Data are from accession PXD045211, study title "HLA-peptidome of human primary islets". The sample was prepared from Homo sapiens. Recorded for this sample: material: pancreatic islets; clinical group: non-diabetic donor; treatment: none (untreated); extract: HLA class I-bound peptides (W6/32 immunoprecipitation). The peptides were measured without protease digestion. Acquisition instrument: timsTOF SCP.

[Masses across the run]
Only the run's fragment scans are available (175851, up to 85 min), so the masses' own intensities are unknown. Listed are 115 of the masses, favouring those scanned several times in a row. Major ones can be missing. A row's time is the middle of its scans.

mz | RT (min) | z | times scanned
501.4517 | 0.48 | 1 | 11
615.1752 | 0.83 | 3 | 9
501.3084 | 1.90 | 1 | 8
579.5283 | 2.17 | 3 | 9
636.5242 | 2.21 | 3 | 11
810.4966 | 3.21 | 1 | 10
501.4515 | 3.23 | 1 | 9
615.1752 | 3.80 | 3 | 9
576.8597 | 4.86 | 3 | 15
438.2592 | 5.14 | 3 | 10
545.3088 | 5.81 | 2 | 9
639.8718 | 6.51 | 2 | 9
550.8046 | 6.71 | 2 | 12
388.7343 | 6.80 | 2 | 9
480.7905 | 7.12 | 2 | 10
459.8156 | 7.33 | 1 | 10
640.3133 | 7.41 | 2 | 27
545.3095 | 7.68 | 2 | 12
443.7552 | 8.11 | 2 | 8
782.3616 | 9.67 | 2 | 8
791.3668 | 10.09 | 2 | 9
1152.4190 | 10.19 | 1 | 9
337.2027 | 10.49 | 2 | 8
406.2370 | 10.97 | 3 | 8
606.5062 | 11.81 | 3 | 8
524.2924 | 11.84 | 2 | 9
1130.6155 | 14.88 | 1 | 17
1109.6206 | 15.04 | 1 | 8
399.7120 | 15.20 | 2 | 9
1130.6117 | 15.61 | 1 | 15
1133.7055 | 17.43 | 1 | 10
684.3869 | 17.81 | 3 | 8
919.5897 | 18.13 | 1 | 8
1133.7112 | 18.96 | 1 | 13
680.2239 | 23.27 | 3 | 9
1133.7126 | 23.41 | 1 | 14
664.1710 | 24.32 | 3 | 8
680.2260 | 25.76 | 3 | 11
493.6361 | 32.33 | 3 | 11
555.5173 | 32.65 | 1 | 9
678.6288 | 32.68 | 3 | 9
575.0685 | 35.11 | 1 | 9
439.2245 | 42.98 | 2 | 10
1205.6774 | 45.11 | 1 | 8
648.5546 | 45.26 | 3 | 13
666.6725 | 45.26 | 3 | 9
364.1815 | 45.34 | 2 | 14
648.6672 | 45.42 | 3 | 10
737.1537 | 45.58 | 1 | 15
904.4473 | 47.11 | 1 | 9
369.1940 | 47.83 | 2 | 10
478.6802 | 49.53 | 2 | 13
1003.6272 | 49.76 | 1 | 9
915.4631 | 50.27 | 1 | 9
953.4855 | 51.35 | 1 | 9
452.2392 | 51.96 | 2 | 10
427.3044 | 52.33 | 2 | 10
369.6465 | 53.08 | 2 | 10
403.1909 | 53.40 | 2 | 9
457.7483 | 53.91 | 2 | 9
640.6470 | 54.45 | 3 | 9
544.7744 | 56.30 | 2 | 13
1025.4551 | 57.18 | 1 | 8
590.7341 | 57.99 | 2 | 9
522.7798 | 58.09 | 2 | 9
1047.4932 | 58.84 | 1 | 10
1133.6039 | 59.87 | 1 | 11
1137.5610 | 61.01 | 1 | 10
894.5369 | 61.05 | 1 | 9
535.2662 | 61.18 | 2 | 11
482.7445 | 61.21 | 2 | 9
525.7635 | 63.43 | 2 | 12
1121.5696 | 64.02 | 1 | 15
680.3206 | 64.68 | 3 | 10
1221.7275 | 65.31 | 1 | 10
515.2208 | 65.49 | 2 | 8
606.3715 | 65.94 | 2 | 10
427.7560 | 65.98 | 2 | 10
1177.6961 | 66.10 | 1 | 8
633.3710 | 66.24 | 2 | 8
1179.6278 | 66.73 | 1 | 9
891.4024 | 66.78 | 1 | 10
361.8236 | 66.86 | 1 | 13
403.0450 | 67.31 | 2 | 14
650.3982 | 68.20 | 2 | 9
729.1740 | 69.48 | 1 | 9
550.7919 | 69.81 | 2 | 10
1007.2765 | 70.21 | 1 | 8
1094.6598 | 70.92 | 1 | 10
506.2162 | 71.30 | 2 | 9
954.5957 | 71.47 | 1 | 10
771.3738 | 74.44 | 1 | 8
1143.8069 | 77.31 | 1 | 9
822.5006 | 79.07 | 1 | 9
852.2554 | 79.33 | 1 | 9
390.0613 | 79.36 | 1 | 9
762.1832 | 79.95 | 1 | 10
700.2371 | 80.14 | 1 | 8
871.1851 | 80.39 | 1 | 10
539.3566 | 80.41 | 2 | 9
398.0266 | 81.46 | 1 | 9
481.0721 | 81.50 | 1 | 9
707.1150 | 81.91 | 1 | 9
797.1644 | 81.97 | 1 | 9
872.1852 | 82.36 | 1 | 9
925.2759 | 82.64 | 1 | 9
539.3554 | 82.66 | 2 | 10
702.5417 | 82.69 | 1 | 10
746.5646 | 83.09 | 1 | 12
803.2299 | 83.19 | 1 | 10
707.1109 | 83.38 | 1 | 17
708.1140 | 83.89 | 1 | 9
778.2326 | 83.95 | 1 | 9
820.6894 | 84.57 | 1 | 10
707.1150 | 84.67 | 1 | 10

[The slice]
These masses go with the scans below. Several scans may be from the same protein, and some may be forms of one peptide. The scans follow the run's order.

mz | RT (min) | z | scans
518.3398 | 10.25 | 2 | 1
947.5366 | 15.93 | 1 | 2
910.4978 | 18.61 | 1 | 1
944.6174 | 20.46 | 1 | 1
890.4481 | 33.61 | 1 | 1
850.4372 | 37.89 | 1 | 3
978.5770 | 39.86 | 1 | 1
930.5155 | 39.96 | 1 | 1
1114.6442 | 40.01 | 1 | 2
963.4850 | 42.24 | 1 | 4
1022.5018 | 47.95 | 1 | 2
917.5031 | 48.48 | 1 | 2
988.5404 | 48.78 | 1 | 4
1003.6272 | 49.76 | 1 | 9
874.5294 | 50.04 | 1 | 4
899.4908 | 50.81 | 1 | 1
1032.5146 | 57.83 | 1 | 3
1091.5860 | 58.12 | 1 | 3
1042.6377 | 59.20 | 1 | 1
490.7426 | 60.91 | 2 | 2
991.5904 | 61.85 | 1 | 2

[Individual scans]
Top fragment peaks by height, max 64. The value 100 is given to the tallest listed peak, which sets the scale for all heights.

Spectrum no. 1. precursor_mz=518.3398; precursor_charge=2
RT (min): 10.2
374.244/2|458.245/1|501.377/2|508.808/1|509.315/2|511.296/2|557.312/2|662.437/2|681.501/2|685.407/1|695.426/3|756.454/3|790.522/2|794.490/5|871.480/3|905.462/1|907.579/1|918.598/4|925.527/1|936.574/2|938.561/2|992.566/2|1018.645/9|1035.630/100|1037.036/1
Best match: KLVALHKQV
Est. probability: 90%
Identified fragments: 374.244 -> y3, 511.296 -> y4, 662.437 -> b6, 695.426 -> y6, 790.522 -> b7, 794.490 -> y7, 907.579 -> y8, 918.598 -> b8

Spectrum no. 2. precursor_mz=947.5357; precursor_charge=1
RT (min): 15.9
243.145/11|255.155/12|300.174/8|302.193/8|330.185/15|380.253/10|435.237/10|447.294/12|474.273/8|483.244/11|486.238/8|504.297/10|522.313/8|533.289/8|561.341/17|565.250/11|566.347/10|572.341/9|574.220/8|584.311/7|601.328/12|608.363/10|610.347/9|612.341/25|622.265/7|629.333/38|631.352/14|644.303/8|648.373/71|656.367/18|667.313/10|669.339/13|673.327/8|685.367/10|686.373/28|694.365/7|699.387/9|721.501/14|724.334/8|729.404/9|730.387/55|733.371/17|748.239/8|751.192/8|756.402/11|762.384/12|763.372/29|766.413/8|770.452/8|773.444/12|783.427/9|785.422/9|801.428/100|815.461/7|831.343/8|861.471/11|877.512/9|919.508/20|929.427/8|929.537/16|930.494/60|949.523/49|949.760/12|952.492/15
Best match: WISNKTAK
Est. probability: 95%
Identified fragments: 300.174 -> b2, 447.294 -> y4, 483.244 -> b4-H2O, 561.341 -> y5, 629.333 -> b5, 631.352 -> y6-NH3, 648.373 -> y6, 730.387 -> b6, 773.444 -> a7, 783.427 -> b7-H2O, 801.428 -> b7, 929.537 -> precursor-H2O, 930.494 -> precursor-NH3

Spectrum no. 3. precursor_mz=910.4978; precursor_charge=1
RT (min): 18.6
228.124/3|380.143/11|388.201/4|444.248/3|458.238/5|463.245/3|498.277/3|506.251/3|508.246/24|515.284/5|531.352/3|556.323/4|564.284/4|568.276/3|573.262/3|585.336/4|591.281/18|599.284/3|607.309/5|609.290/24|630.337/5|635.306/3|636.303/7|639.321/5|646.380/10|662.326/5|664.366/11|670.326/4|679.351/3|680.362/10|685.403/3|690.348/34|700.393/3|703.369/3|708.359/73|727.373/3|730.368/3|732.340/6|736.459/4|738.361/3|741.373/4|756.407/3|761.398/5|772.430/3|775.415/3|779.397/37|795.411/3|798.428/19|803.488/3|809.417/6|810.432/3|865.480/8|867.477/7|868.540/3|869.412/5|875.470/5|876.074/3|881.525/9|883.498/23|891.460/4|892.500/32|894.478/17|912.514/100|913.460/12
Best match: TYDKTVAL
Est. probability: 99%
Identified fragments: 380.143 -> b3, 444.248 -> internal-DKTV, 508.246 -> b4, 531.352 -> y5, 591.281 -> b5-H2O, 609.290 -> b5, 646.380 -> y6, 680.362 -> a6, 690.348 -> b6-H2O, 708.359 -> b6, 779.397 -> b7

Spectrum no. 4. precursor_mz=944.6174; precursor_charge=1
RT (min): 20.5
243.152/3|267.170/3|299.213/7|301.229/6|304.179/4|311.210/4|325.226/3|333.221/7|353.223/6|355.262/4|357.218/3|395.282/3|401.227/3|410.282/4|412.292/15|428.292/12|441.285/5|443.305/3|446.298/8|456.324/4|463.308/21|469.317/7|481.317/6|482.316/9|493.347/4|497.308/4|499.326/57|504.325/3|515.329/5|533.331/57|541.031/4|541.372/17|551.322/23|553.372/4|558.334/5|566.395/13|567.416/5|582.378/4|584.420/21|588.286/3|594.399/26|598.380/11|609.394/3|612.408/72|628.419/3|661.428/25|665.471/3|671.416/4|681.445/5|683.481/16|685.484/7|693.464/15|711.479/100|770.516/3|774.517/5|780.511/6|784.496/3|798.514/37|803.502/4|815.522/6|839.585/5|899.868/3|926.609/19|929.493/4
Best match: LGLKSLVSK
Est. probability: 50%
Could also be: LGIKSLVSK, 50%
These differ only by I and L, which have the same mass.
Identified fragments (top candidate): 299.213 -> internal-GLK, 333.221 -> y3, 412.292 -> b4, 428.292 -> y4-H2O, 446.298 -> y4, 481.317 -> b5-H2O, 499.326 -> b5, 515.329 -> y5-H2O, 533.331 -> y5, 584.420 -> a6, 594.399 -> b6-H2O, 612.408 -> b6, 661.428 -> y6, 683.481 -> a7, 693.464 -> b7-H2O, 711.479 -> b7, 770.516 -> a8, 774.517 -> y7, 780.511 -> b8-H2O, 798.514 -> b8, 926.609 -> precursor-H2O

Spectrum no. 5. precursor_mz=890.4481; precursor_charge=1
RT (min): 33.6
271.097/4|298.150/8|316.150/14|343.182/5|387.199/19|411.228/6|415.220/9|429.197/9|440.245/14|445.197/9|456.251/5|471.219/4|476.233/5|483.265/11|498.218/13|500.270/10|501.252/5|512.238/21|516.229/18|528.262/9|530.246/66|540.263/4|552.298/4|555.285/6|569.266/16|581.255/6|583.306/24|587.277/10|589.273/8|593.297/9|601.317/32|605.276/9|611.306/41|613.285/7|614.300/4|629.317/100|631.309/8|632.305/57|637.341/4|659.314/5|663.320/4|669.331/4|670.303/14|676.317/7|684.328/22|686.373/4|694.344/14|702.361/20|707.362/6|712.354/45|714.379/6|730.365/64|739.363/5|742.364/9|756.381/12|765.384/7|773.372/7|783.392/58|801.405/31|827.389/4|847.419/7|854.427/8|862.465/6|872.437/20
Best match: TLAEDVTAA
Est. probability: 99%
Identified fragments: 316.150 -> internal-DVT, 415.220 -> b4, 429.197 -> internal-LAED, 445.197 -> internal-EDVT, 476.233 -> y5, 512.238 -> b5-H2O, 530.246 -> b5, 587.277 -> y6-H2O, 601.317 -> a6, 605.276 -> y6, 611.306 -> b6-H2O, 629.317 -> b6, 676.317 -> y7, 702.361 -> a7, 712.354 -> b7-H2O, 730.365 -> b7, 783.392 -> b8-H2O, 801.405 -> b8, 872.437 -> precursor-H2O

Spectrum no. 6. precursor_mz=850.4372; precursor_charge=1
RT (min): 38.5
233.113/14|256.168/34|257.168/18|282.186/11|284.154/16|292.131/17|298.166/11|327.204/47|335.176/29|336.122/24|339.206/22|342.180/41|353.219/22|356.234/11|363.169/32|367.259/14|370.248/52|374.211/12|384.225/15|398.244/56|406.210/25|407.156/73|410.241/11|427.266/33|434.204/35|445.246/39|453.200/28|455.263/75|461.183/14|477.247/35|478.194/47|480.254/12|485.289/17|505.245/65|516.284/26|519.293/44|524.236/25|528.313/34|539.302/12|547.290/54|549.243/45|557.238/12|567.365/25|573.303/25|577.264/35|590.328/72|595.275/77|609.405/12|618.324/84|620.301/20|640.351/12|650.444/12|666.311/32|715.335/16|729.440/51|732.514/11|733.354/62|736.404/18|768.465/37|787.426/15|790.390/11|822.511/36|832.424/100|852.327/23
Best match: ALAAAGYDV
Est. probability: 99%
Identified fragments: 233.113 -> y2, 256.168 -> b3, 292.131 -> internal-AGY, 327.204 -> b4, 336.122 -> internal-GYD, 363.169 -> internal-AAGY, 370.248 -> a5, 398.244 -> b5, 407.156 -> internal-AGYD, 427.266 -> a6, 453.200 -> y4, 455.263 -> b6, 524.236 -> y5, 577.264 -> y6-H2O, 590.328 -> a7, 595.275 -> y6, 618.324 -> b7, 666.311 -> y7, 733.354 -> b8, 832.424 -> precursor-H2O

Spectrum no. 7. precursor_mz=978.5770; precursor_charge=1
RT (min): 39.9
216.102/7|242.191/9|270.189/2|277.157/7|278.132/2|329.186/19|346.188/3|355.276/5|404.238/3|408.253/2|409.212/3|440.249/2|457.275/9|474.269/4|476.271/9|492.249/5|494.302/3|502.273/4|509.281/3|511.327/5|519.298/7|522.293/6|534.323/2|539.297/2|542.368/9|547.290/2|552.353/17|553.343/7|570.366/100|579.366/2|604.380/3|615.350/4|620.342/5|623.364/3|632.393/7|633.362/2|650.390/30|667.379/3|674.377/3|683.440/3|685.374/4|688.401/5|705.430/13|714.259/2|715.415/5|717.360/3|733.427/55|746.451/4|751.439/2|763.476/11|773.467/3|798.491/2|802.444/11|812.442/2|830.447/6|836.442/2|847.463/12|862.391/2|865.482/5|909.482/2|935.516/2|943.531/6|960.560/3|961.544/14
Best match: SQIKLYNI
Est. probability: 95%
Identified fragments: 216.102 -> b2, 242.191 -> internal-IK, 277.157 -> internal-LY, 329.186 -> b3, 355.276 -> internal-IKL, 409.212 -> y3, 440.249 -> b4-NH3, 457.275 -> b4, 519.298 -> internal-KLYN, 522.293 -> y4, 542.368 -> a5, 552.353 -> b5-H2O, 553.343 -> b5-NH3, 570.366 -> b5, 633.362 -> y5-NH3, 650.390 -> y5, 705.430 -> a6, 715.415 -> b6-H2O, 733.427 -> b6, 746.451 -> y6-NH3, 763.476 -> y6, 830.447 -> b7-NH3, 847.463 -> b7, 960.560 -> precursor-H2O, 961.544 -> precursor-NH3

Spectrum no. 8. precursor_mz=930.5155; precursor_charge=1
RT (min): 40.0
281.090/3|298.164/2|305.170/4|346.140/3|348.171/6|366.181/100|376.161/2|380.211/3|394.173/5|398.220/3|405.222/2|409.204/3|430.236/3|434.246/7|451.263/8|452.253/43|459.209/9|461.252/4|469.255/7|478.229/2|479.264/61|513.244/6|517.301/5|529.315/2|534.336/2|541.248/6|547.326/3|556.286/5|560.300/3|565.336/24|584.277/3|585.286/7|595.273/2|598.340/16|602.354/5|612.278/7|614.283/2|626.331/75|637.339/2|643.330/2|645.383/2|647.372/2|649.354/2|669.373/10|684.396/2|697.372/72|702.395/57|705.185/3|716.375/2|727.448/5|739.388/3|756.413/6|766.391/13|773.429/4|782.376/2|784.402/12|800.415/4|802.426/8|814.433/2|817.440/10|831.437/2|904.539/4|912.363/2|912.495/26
Best match: IDHIFASK
Est. probability: 99%
Identified fragments: 366.181 -> b3, 398.220 -> internal-HIF, 434.246 -> y4-H2O, 451.263 -> a4, 452.253 -> y4, 461.252 -> b4-H2O, 469.255 -> internal-HIFA, 479.264 -> b4, 513.244 -> internal-DHIF, 547.326 -> y5-H2O, 565.336 -> y5, 598.340 -> a5, 626.331 -> b5, 669.373 -> a6, 684.396 -> y6-H2O, 697.372 -> b6, 702.395 -> y6, 756.413 -> a7, 766.391 -> b7-H2O, 784.402 -> b7, 912.495 -> precursor-H2O

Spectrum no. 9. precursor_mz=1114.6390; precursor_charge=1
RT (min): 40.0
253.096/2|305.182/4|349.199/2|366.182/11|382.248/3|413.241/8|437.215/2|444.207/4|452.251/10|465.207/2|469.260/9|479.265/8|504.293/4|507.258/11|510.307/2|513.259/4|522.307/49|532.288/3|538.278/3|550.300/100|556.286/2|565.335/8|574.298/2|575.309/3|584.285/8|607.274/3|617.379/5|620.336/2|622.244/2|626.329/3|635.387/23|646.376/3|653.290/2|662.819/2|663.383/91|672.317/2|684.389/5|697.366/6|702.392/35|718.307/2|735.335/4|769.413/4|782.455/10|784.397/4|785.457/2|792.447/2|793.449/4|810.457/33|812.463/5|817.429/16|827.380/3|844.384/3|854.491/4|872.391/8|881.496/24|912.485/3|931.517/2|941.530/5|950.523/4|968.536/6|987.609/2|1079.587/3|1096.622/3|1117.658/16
Against scan 8, this peptide measures about 184.12 Da heavier. Shared peaks include scan 8's y4, y5 and y6. Moved by the same mass: scan 8's b3 to 550.300 (b5 here), b4 to 663.383 (b6 here), b5 to 810.457 (b7 here), b6 to 881.496 (b8 here), b7 to 968.536 (b9 here).
Best match: AIIDHIFASK
Est. probability: 99%
Identified fragments: 253.096 -> internal-DH, 305.182 -> y3, 366.182 -> internal-IDH, 413.241 -> b4, 452.251 -> y4, 469.260 -> internal-HIFA, 479.265 -> internal-IIDH, 522.307 -> a5, 532.288 -> b5-H2O, 550.300 -> b5, 565.335 -> y5, 635.387 -> a6, 663.383 -> b6, 684.389 -> y6-H2O, 702.392 -> y6, 782.455 -> a7, 792.447 -> b7-H2O, 810.457 -> b7, 817.429 -> y7, 881.496 -> b8, 912.485 -> y8-H2O, 950.523 -> b9-H2O, 968.536 -> b9, 1096.622 -> precursor-H2O

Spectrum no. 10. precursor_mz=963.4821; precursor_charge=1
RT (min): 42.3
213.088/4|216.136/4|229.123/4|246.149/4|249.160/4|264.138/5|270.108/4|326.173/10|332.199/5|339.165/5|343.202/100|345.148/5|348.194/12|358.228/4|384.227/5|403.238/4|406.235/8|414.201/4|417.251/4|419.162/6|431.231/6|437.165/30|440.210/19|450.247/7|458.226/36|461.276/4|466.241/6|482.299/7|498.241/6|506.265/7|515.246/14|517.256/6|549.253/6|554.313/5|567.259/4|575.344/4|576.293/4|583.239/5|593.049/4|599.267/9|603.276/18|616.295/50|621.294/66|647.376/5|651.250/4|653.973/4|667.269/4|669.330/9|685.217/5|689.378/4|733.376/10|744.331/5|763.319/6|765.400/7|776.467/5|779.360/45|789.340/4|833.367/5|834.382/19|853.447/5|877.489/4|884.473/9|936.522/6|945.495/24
Best match: ALYTGDPNL
Est. probability: 99%
Identified fragments: 213.088 -> internal-DP, 246.149 -> y2, 270.108 -> internal-GDP, 343.202 -> y3, 348.194 -> b3, 431.231 -> b4-H2O, 437.165 -> internal-YTGD, 440.210 -> y4-H2O, 458.226 -> y4, 506.265 -> b5, 515.246 -> y5, 599.267 -> y6-NH3, 603.276 -> b6-H2O, 616.295 -> y6, 621.294 -> b6, 779.360 -> y7, 945.495 -> precursor-H2O

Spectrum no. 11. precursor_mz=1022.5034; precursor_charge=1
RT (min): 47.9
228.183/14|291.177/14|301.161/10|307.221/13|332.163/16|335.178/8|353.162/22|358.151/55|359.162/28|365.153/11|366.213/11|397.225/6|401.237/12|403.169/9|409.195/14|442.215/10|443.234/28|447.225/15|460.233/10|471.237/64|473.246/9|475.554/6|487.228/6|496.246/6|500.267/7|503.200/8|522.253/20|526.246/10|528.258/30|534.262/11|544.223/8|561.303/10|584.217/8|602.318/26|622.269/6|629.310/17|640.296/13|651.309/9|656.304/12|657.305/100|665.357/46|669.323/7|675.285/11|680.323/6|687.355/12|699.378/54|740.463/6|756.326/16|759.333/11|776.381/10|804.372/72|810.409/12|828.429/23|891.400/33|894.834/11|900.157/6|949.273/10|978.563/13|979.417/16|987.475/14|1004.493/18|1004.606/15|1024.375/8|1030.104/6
Best match: GHYLGEFSI
Est. probability: 99%
Identified fragments: 358.151 -> b3, 366.213 -> y3, 447.225 -> internal-LGEF, 471.237 -> b4, 500.267 -> a5, 528.258 -> b5, 534.262 -> y5-H2O, 629.310 -> a6, 657.305 -> b6, 665.357 -> y6, 776.381 -> a7, 804.372 -> b7, 810.409 -> y7-H2O, 828.429 -> y7, 891.400 -> b8, 1004.493 -> precursor-H2O

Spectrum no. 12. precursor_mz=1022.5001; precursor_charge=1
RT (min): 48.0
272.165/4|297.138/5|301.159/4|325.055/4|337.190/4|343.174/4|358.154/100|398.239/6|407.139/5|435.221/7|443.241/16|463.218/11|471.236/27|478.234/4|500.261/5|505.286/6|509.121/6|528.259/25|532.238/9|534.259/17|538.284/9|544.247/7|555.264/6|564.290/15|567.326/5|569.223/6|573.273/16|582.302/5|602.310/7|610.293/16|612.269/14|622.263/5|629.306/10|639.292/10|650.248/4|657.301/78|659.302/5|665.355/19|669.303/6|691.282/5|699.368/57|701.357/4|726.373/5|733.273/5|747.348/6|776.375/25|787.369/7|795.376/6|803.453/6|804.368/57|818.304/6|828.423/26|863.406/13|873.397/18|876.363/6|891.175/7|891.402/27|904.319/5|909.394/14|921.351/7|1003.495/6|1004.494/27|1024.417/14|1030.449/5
The same precursor as scan 11 and at about the same time. The peaks in common include that scan's b3, b4, b5, b6, b7, b8, y6 and y7.
Best match: GHYLGEFSI
Est. probability: 99%
Identified fragments: 358.154 -> b3, 443.241 -> a4, 463.218 -> internal-YLGE, 471.236 -> b4, 500.261 -> a5, 528.259 -> b5, 534.259 -> y5-H2O, 629.306 -> a6, 639.292 -> b6-H2O, 657.301 -> b6, 665.355 -> y6, 776.375 -> a7, 804.368 -> b7, 828.423 -> y7, 863.406 -> a8, 873.397 -> b8-H2O, 891.402 -> b8, 1004.494 -> precursor-H2O

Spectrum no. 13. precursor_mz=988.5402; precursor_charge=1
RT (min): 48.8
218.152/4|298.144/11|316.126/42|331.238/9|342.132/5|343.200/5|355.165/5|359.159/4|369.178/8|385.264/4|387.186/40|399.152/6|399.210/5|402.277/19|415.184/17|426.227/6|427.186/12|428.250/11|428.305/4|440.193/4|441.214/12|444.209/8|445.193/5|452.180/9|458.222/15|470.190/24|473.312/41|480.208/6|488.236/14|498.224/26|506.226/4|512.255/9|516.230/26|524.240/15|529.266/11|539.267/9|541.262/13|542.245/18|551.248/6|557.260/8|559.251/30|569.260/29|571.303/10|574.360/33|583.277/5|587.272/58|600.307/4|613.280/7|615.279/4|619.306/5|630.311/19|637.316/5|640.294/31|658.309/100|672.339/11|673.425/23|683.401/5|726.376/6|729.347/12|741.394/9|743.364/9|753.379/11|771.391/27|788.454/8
Best match: AEDVTAALAK
Est. probability: 99%
Identified fragments: 218.152 -> y2, 331.238 -> y3, 343.200 -> internal-VTAA, 387.186 -> a4, 402.277 -> y4, 415.184 -> b4, 445.193 -> internal-EDVT, 473.312 -> y5, 488.236 -> a5, 498.224 -> b5-H2O, 516.230 -> b5, 569.260 -> b6-H2O, 574.360 -> y6, 587.272 -> b6, 630.311 -> a7, 640.294 -> b7-H2O, 658.309 -> b7, 673.425 -> y7, 753.379 -> b8-H2O, 771.391 -> b8, 788.454 -> y8

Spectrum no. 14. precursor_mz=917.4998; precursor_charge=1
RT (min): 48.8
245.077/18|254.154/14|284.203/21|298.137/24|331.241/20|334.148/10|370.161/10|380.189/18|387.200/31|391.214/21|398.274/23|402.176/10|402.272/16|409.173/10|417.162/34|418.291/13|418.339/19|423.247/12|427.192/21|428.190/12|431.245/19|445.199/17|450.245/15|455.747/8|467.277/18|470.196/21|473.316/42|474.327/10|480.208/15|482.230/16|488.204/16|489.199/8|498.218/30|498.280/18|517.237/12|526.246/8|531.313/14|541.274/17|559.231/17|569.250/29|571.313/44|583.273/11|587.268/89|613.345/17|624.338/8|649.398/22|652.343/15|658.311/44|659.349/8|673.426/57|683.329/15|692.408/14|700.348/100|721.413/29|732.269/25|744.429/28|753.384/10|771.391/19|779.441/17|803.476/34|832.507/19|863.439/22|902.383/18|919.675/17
Compared with scan 13, the neutral mass is about 71.04 Da lighter. Recurring here: that scan's y4, y5 and y7. Shifted by that mass: scan 13's b5 to 445.199 (b4 here), b7 to 587.268 (b6 here), b8 to 700.348 (b7 here).
Best match: EDVTAALAK
Est. probability: 99%
Identified fragments: 245.077 -> b2, 402.272 -> y4, 445.199 -> b4, 473.316 -> y5, 474.327 -> y5+i, 498.218 -> b5-H2O, 587.268 -> b6, 673.426 -> y7, 700.348 -> b7, 753.384 -> b8-H2O, 771.391 -> b8

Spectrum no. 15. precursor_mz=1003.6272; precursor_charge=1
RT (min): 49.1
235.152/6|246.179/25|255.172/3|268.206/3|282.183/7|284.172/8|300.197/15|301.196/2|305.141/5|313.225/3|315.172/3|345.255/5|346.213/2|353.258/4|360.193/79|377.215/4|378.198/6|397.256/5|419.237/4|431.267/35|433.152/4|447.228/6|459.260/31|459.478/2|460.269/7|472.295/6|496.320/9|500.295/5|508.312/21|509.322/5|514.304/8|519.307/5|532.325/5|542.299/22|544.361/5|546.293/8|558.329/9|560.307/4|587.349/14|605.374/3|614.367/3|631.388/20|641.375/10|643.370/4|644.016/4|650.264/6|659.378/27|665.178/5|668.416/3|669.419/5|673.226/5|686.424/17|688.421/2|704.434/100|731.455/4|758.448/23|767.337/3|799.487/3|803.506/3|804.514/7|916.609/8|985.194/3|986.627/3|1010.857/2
Best match: SLVPVYVKV
Est. probability: 99%
Identified fragments: 246.179 -> y2, 300.197 -> b3, 301.196 -> b3+i, 345.255 -> y3, 360.193 -> internal-PVY, 397.256 -> b4, 459.260 -> internal-VPVY, 460.269 -> internal-VPVY+i, 496.320 -> b5, 508.312 -> y4, 509.322 -> y4+i, 587.349 -> internal-PVYVK, 631.388 -> a6, 641.375 -> b6-H2O, 659.378 -> b6, 704.434 -> y6, 758.448 -> b7, 803.506 -> y7, 916.609 -> y8, 986.627 -> precursor-NH3

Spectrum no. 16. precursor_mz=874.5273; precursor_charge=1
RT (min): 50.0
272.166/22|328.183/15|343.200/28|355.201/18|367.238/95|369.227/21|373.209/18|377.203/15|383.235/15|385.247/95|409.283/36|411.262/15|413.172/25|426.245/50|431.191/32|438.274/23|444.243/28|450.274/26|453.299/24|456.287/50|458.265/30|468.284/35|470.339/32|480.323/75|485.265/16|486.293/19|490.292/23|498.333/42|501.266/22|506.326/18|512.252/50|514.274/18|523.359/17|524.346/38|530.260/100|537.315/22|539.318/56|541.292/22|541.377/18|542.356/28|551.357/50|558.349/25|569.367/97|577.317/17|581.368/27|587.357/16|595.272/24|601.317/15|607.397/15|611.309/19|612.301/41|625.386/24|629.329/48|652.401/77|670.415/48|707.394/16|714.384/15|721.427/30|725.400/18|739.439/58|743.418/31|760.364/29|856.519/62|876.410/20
Best match: ILASLATSV
Est. probability: 99%
Identified fragments: 272.166 -> internal-LAS, 343.200 -> internal-ASLA, 367.238 -> b4-H2O, 373.209 -> internal-SLAT, 377.203 -> y4, 385.247 -> b4, 470.339 -> a5, 480.323 -> b5-H2O, 490.292 -> y5, 498.333 -> b5, 541.377 -> a6, 551.357 -> b6-H2O, 569.367 -> b6, 577.317 -> y6, 652.401 -> b7-H2O, 670.415 -> b7, 739.439 -> b8-H2O, 743.418 -> y8-H2O, 856.519 -> precursor-H2O

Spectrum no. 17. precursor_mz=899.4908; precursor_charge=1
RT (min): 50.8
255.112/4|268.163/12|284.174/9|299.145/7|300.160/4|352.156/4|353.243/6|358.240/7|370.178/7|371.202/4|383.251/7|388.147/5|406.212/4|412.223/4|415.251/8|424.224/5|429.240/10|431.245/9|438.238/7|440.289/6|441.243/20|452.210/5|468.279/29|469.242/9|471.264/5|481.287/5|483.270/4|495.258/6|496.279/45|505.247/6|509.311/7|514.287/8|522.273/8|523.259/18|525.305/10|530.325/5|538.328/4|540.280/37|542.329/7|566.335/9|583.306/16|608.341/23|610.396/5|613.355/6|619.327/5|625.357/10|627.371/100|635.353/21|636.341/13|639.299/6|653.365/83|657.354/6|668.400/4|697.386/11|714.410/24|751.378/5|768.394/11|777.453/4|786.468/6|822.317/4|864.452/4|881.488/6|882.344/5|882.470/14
Best match: GQSPVALDI
Est. probability: 99%
Identified fragments: 268.163 -> internal-PVA, 300.160 -> internal-ALD, 352.156 -> b4-H2O, 370.178 -> b4, 412.223 -> internal-QSPV, 431.245 -> y4, 441.243 -> a5, 452.210 -> b5-NH3, 469.242 -> b5, 496.279 -> internal-PVALD, 522.273 -> b6-H2O, 523.259 -> b6-NH3, 530.325 -> y5, 540.280 -> b6, 627.371 -> y6, 635.353 -> b7-H2O, 636.341 -> b7-NH3, 653.365 -> b7, 714.410 -> y7, 751.378 -> b8-NH3, 768.394 -> b8, 881.488 -> precursor-H2O, 882.470 -> precursor-NH3

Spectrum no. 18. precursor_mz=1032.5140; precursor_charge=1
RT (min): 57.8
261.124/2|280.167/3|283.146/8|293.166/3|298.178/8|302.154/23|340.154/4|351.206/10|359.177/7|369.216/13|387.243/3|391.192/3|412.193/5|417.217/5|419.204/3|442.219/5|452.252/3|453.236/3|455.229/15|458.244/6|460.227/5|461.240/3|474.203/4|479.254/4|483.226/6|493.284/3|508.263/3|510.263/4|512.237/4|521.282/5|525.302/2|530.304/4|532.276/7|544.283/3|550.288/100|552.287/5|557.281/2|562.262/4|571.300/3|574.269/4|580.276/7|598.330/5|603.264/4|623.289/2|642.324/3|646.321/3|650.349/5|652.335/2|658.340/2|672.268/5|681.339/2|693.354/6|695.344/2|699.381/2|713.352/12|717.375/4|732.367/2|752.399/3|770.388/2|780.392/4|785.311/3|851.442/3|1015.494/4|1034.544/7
Best match: ATFYPLSAY
Est. probability: 99%
Identified fragments: 261.124 -> internal-YP, 280.167 -> internal-PLS-H2O, 298.178 -> internal-PLS, 340.154 -> y3, 369.216 -> internal-PLSA, 412.193 -> internal-TFY, 453.236 -> y4, 455.229 -> a4, 461.240 -> internal-YPLS, 483.226 -> b4, 521.282 -> internal-FYPL, 532.276 -> y5-H2O, 550.288 -> y5, 552.287 -> a5, 562.262 -> b5-H2O, 580.276 -> b5, 693.354 -> b6, 695.344 -> y6-H2O, 713.352 -> y6, 752.399 -> a7, 780.392 -> b7, 851.442 -> b8, 1015.494 -> precursor-NH3

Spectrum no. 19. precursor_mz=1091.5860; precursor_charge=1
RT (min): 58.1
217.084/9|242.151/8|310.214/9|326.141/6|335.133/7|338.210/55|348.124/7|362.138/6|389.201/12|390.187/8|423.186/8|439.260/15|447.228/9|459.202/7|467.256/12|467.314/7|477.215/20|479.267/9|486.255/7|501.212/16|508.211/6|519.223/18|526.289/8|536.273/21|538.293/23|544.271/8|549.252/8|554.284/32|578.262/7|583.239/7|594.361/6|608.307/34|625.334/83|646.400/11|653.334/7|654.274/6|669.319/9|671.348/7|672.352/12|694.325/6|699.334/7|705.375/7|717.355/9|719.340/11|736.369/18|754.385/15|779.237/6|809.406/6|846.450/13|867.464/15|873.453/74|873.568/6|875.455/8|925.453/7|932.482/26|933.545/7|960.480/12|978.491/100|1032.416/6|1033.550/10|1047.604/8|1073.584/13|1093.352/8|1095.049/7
Best match: (-17.03)-QLLESYRSL
Est. probability: 99%
Identified fragments: 217.084 -> internal-ES, 310.214 -> a3, 338.210 -> b3, 439.260 -> a4, 467.256 -> b4, 526.289 -> a5, 536.273 -> b5-H2O, 538.293 -> y4, 554.284 -> b5, 608.307 -> y5-NH3, 625.334 -> y5, 699.334 -> b6-H2O, 717.355 -> b6, 736.369 -> y6-H2O, 754.385 -> y6, 867.464 -> y7, 873.453 -> b7, 932.482 -> a8, 960.480 -> b8, 1073.584 -> precursor-H2O

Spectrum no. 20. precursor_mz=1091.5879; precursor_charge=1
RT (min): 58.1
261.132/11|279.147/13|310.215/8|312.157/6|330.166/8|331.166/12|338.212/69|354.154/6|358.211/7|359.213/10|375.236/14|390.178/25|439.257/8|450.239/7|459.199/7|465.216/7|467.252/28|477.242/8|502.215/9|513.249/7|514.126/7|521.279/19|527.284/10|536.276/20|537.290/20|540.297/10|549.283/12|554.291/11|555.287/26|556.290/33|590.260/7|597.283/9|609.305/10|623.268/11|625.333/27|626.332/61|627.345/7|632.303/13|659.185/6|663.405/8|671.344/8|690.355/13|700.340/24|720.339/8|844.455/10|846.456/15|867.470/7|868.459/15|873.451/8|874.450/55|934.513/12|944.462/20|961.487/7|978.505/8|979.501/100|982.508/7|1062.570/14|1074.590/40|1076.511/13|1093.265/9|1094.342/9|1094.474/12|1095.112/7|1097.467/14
Same precursor as scan 19 and at about the same time. Shared peaks include that scan's b3, b4, b5, b7, y5 and y7.
Best match: (-17.03)-QLLESYRSL
Est. probability: 99%
Identified fragments: 310.215 -> a3, 312.157 -> internal-LES-H2O, 330.166 -> internal-LES, 338.212 -> b3, 375.236 -> y3, 439.257 -> a4, 467.252 -> b4, 521.279 -> y4-NH3, 536.276 -> b5-H2O, 554.291 -> b5, 625.333 -> y5, 867.470 -> y7, 873.451 -> b7

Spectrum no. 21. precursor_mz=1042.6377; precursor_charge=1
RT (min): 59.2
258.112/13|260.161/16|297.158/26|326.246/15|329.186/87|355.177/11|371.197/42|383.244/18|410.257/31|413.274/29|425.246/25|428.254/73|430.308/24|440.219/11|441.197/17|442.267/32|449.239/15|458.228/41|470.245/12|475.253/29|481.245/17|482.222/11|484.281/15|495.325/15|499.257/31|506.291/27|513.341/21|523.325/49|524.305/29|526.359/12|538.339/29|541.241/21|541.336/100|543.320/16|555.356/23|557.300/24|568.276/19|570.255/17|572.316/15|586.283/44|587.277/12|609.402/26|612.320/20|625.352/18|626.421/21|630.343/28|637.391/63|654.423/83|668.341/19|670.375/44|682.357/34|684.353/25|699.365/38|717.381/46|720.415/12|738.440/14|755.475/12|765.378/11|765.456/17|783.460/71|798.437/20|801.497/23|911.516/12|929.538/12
Best match: ILVSQLEQL
Est. probability: 90%
Identified fragments: 260.161 -> y2, 326.246 -> b3, 329.186 -> internal-SQL, 371.197 -> y3-H2O, 413.274 -> b4, 428.254 -> internal-LVSQ, 458.228 -> internal-SQLE, 484.281 -> y4-H2O, 499.257 -> internal-QLEQ, 513.341 -> a5, 523.325 -> b5-H2O, 524.305 -> b5-NH3, 541.336 -> b5, 612.320 -> y5-H2O, 626.421 -> a6, 630.343 -> y5, 637.391 -> b6-NH3, 654.423 -> b6, 699.365 -> y6-H2O, 717.381 -> y6, 755.475 -> a7, 765.456 -> b7-H2O, 783.460 -> b7, 798.437 -> y7-H2O, 911.516 -> b8, 929.538 -> y8

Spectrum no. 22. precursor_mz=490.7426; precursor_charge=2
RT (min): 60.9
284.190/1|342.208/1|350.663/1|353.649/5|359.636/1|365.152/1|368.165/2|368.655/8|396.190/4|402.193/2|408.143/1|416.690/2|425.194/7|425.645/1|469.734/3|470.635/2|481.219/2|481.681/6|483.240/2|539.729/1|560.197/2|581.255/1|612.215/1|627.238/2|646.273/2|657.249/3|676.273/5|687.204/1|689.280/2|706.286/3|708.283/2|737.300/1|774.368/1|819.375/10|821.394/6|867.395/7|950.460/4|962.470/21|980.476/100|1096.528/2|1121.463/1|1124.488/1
Best match: none found

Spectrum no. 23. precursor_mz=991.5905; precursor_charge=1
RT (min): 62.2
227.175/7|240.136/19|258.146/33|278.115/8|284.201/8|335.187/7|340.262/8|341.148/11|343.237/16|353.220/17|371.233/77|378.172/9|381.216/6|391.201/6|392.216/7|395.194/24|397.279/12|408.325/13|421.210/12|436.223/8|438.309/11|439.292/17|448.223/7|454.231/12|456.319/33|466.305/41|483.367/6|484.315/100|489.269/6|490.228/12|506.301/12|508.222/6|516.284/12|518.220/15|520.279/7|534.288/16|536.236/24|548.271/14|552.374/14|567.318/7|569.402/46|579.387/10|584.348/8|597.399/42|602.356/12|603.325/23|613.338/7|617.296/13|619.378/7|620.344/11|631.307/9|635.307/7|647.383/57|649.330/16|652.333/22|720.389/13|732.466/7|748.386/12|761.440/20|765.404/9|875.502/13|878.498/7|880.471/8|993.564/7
Best match: ILLSGIYNV
Est. probability: 95%
Identified fragments: 227.175 -> b2, 240.136 -> internal-LSG-H2O, 258.146 -> internal-LSG, 340.262 -> b3, 371.233 -> internal-LLSG, 391.201 -> internal-IYN, 395.194 -> y3, 421.210 -> internal-SGIY, 448.223 -> internal-GIYN, 456.319 -> a5, 466.305 -> b5-H2O, 484.315 -> b5, 548.271 -> y5-NH3, 569.402 -> a6, 579.387 -> b6-H2O, 597.399 -> b6, 635.307 -> y6-NH3, 652.333 -> y6, 748.386 -> y7-NH3, 878.498 -> y8

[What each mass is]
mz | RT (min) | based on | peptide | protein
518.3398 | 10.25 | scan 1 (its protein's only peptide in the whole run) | KLVALHKQV | ACBD3 (rests on one peptide)
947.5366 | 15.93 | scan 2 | WISNKTAK | TUBGCP2
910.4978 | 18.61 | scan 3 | TYDKTVAL | PSMD6
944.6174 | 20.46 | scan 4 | LGLKSLVSK (I or L uncertain) | H1-4 (or a close relative)
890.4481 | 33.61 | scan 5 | TLAEDVTAA | MAP2
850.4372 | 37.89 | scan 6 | ALAAAGYDV | H1-4 (or a close relative)
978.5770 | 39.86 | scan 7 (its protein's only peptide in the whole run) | SQIKLYNI | XPO6 (rests on one peptide)
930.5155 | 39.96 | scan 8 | IDHIFASK | UHMK1
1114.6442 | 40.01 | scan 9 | AIIDHIFASK | UHMK1
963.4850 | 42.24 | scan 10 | ALYTGDPNL | SH3TC1
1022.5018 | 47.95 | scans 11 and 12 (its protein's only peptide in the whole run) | GHYLGEFSI | RPS15 (rests on one peptide)
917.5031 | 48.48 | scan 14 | EDVTAALAK | MAP2
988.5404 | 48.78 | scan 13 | AEDVTAALAK | MAP2
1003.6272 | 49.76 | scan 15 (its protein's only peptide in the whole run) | SLVPVYVKV | ADNP2 (rests on one peptide)
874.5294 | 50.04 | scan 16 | ILASLATSV | TUBGCP2
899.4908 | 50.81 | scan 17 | GQSPVALDI | SH3TC1
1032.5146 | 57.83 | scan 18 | ATFYPLSAY | UHMK1
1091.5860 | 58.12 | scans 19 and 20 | (-17.03)-QLLESYRSL | PSMD6
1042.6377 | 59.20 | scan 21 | ILVSQLEQL | TUBGCP2
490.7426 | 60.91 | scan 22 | unknown | -
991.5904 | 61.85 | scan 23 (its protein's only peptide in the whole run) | ILLSGIYNV | PHLPP2 (rests on one peptide)

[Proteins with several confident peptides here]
- Scans 2, 16 and 21: 3 peptides of Gamma-tubulin complex component 2 (TUBGCP2, Q9BSJ2). These scans cover residues 305-313, 337-345 and 659-666 of its 902 residues.
- Scans 3, 19 and 20: 2 peptides of 26S proteasome non-ATPase regulatory subunit 6 (PSMD6, Q15008). These scans cover residues 127-134 and 306-314 of its 389 residues.
- Scans 4 and 6: 2 peptides of Histone H1.4 (H1-4, P10412). These scans cover residues 65-73 and 82-90 of its 219 residues. Each could also come from a close relative.
- Scans 5, 13 and 14: 3 peptides of Microtubule-associated protein 2 (MAP2, P11137). These scans cover residues 1813-1824 of its 1827 residues.
- Scans 8, 9 and 18: 3 peptides of Serine/threonine-protein kinase Kist (UHMK1, Q8TAS1). These scans cover residues 256-265 and 401-409 of its 419 residues.
- Scans 10 and 17: 2 peptides of SH3 domain and tetratricopeptide repeat-containing protein 1 (SH3TC1, Q8TE82). These scans cover residues 839-847 and 1100-1108 of its 1336 residues.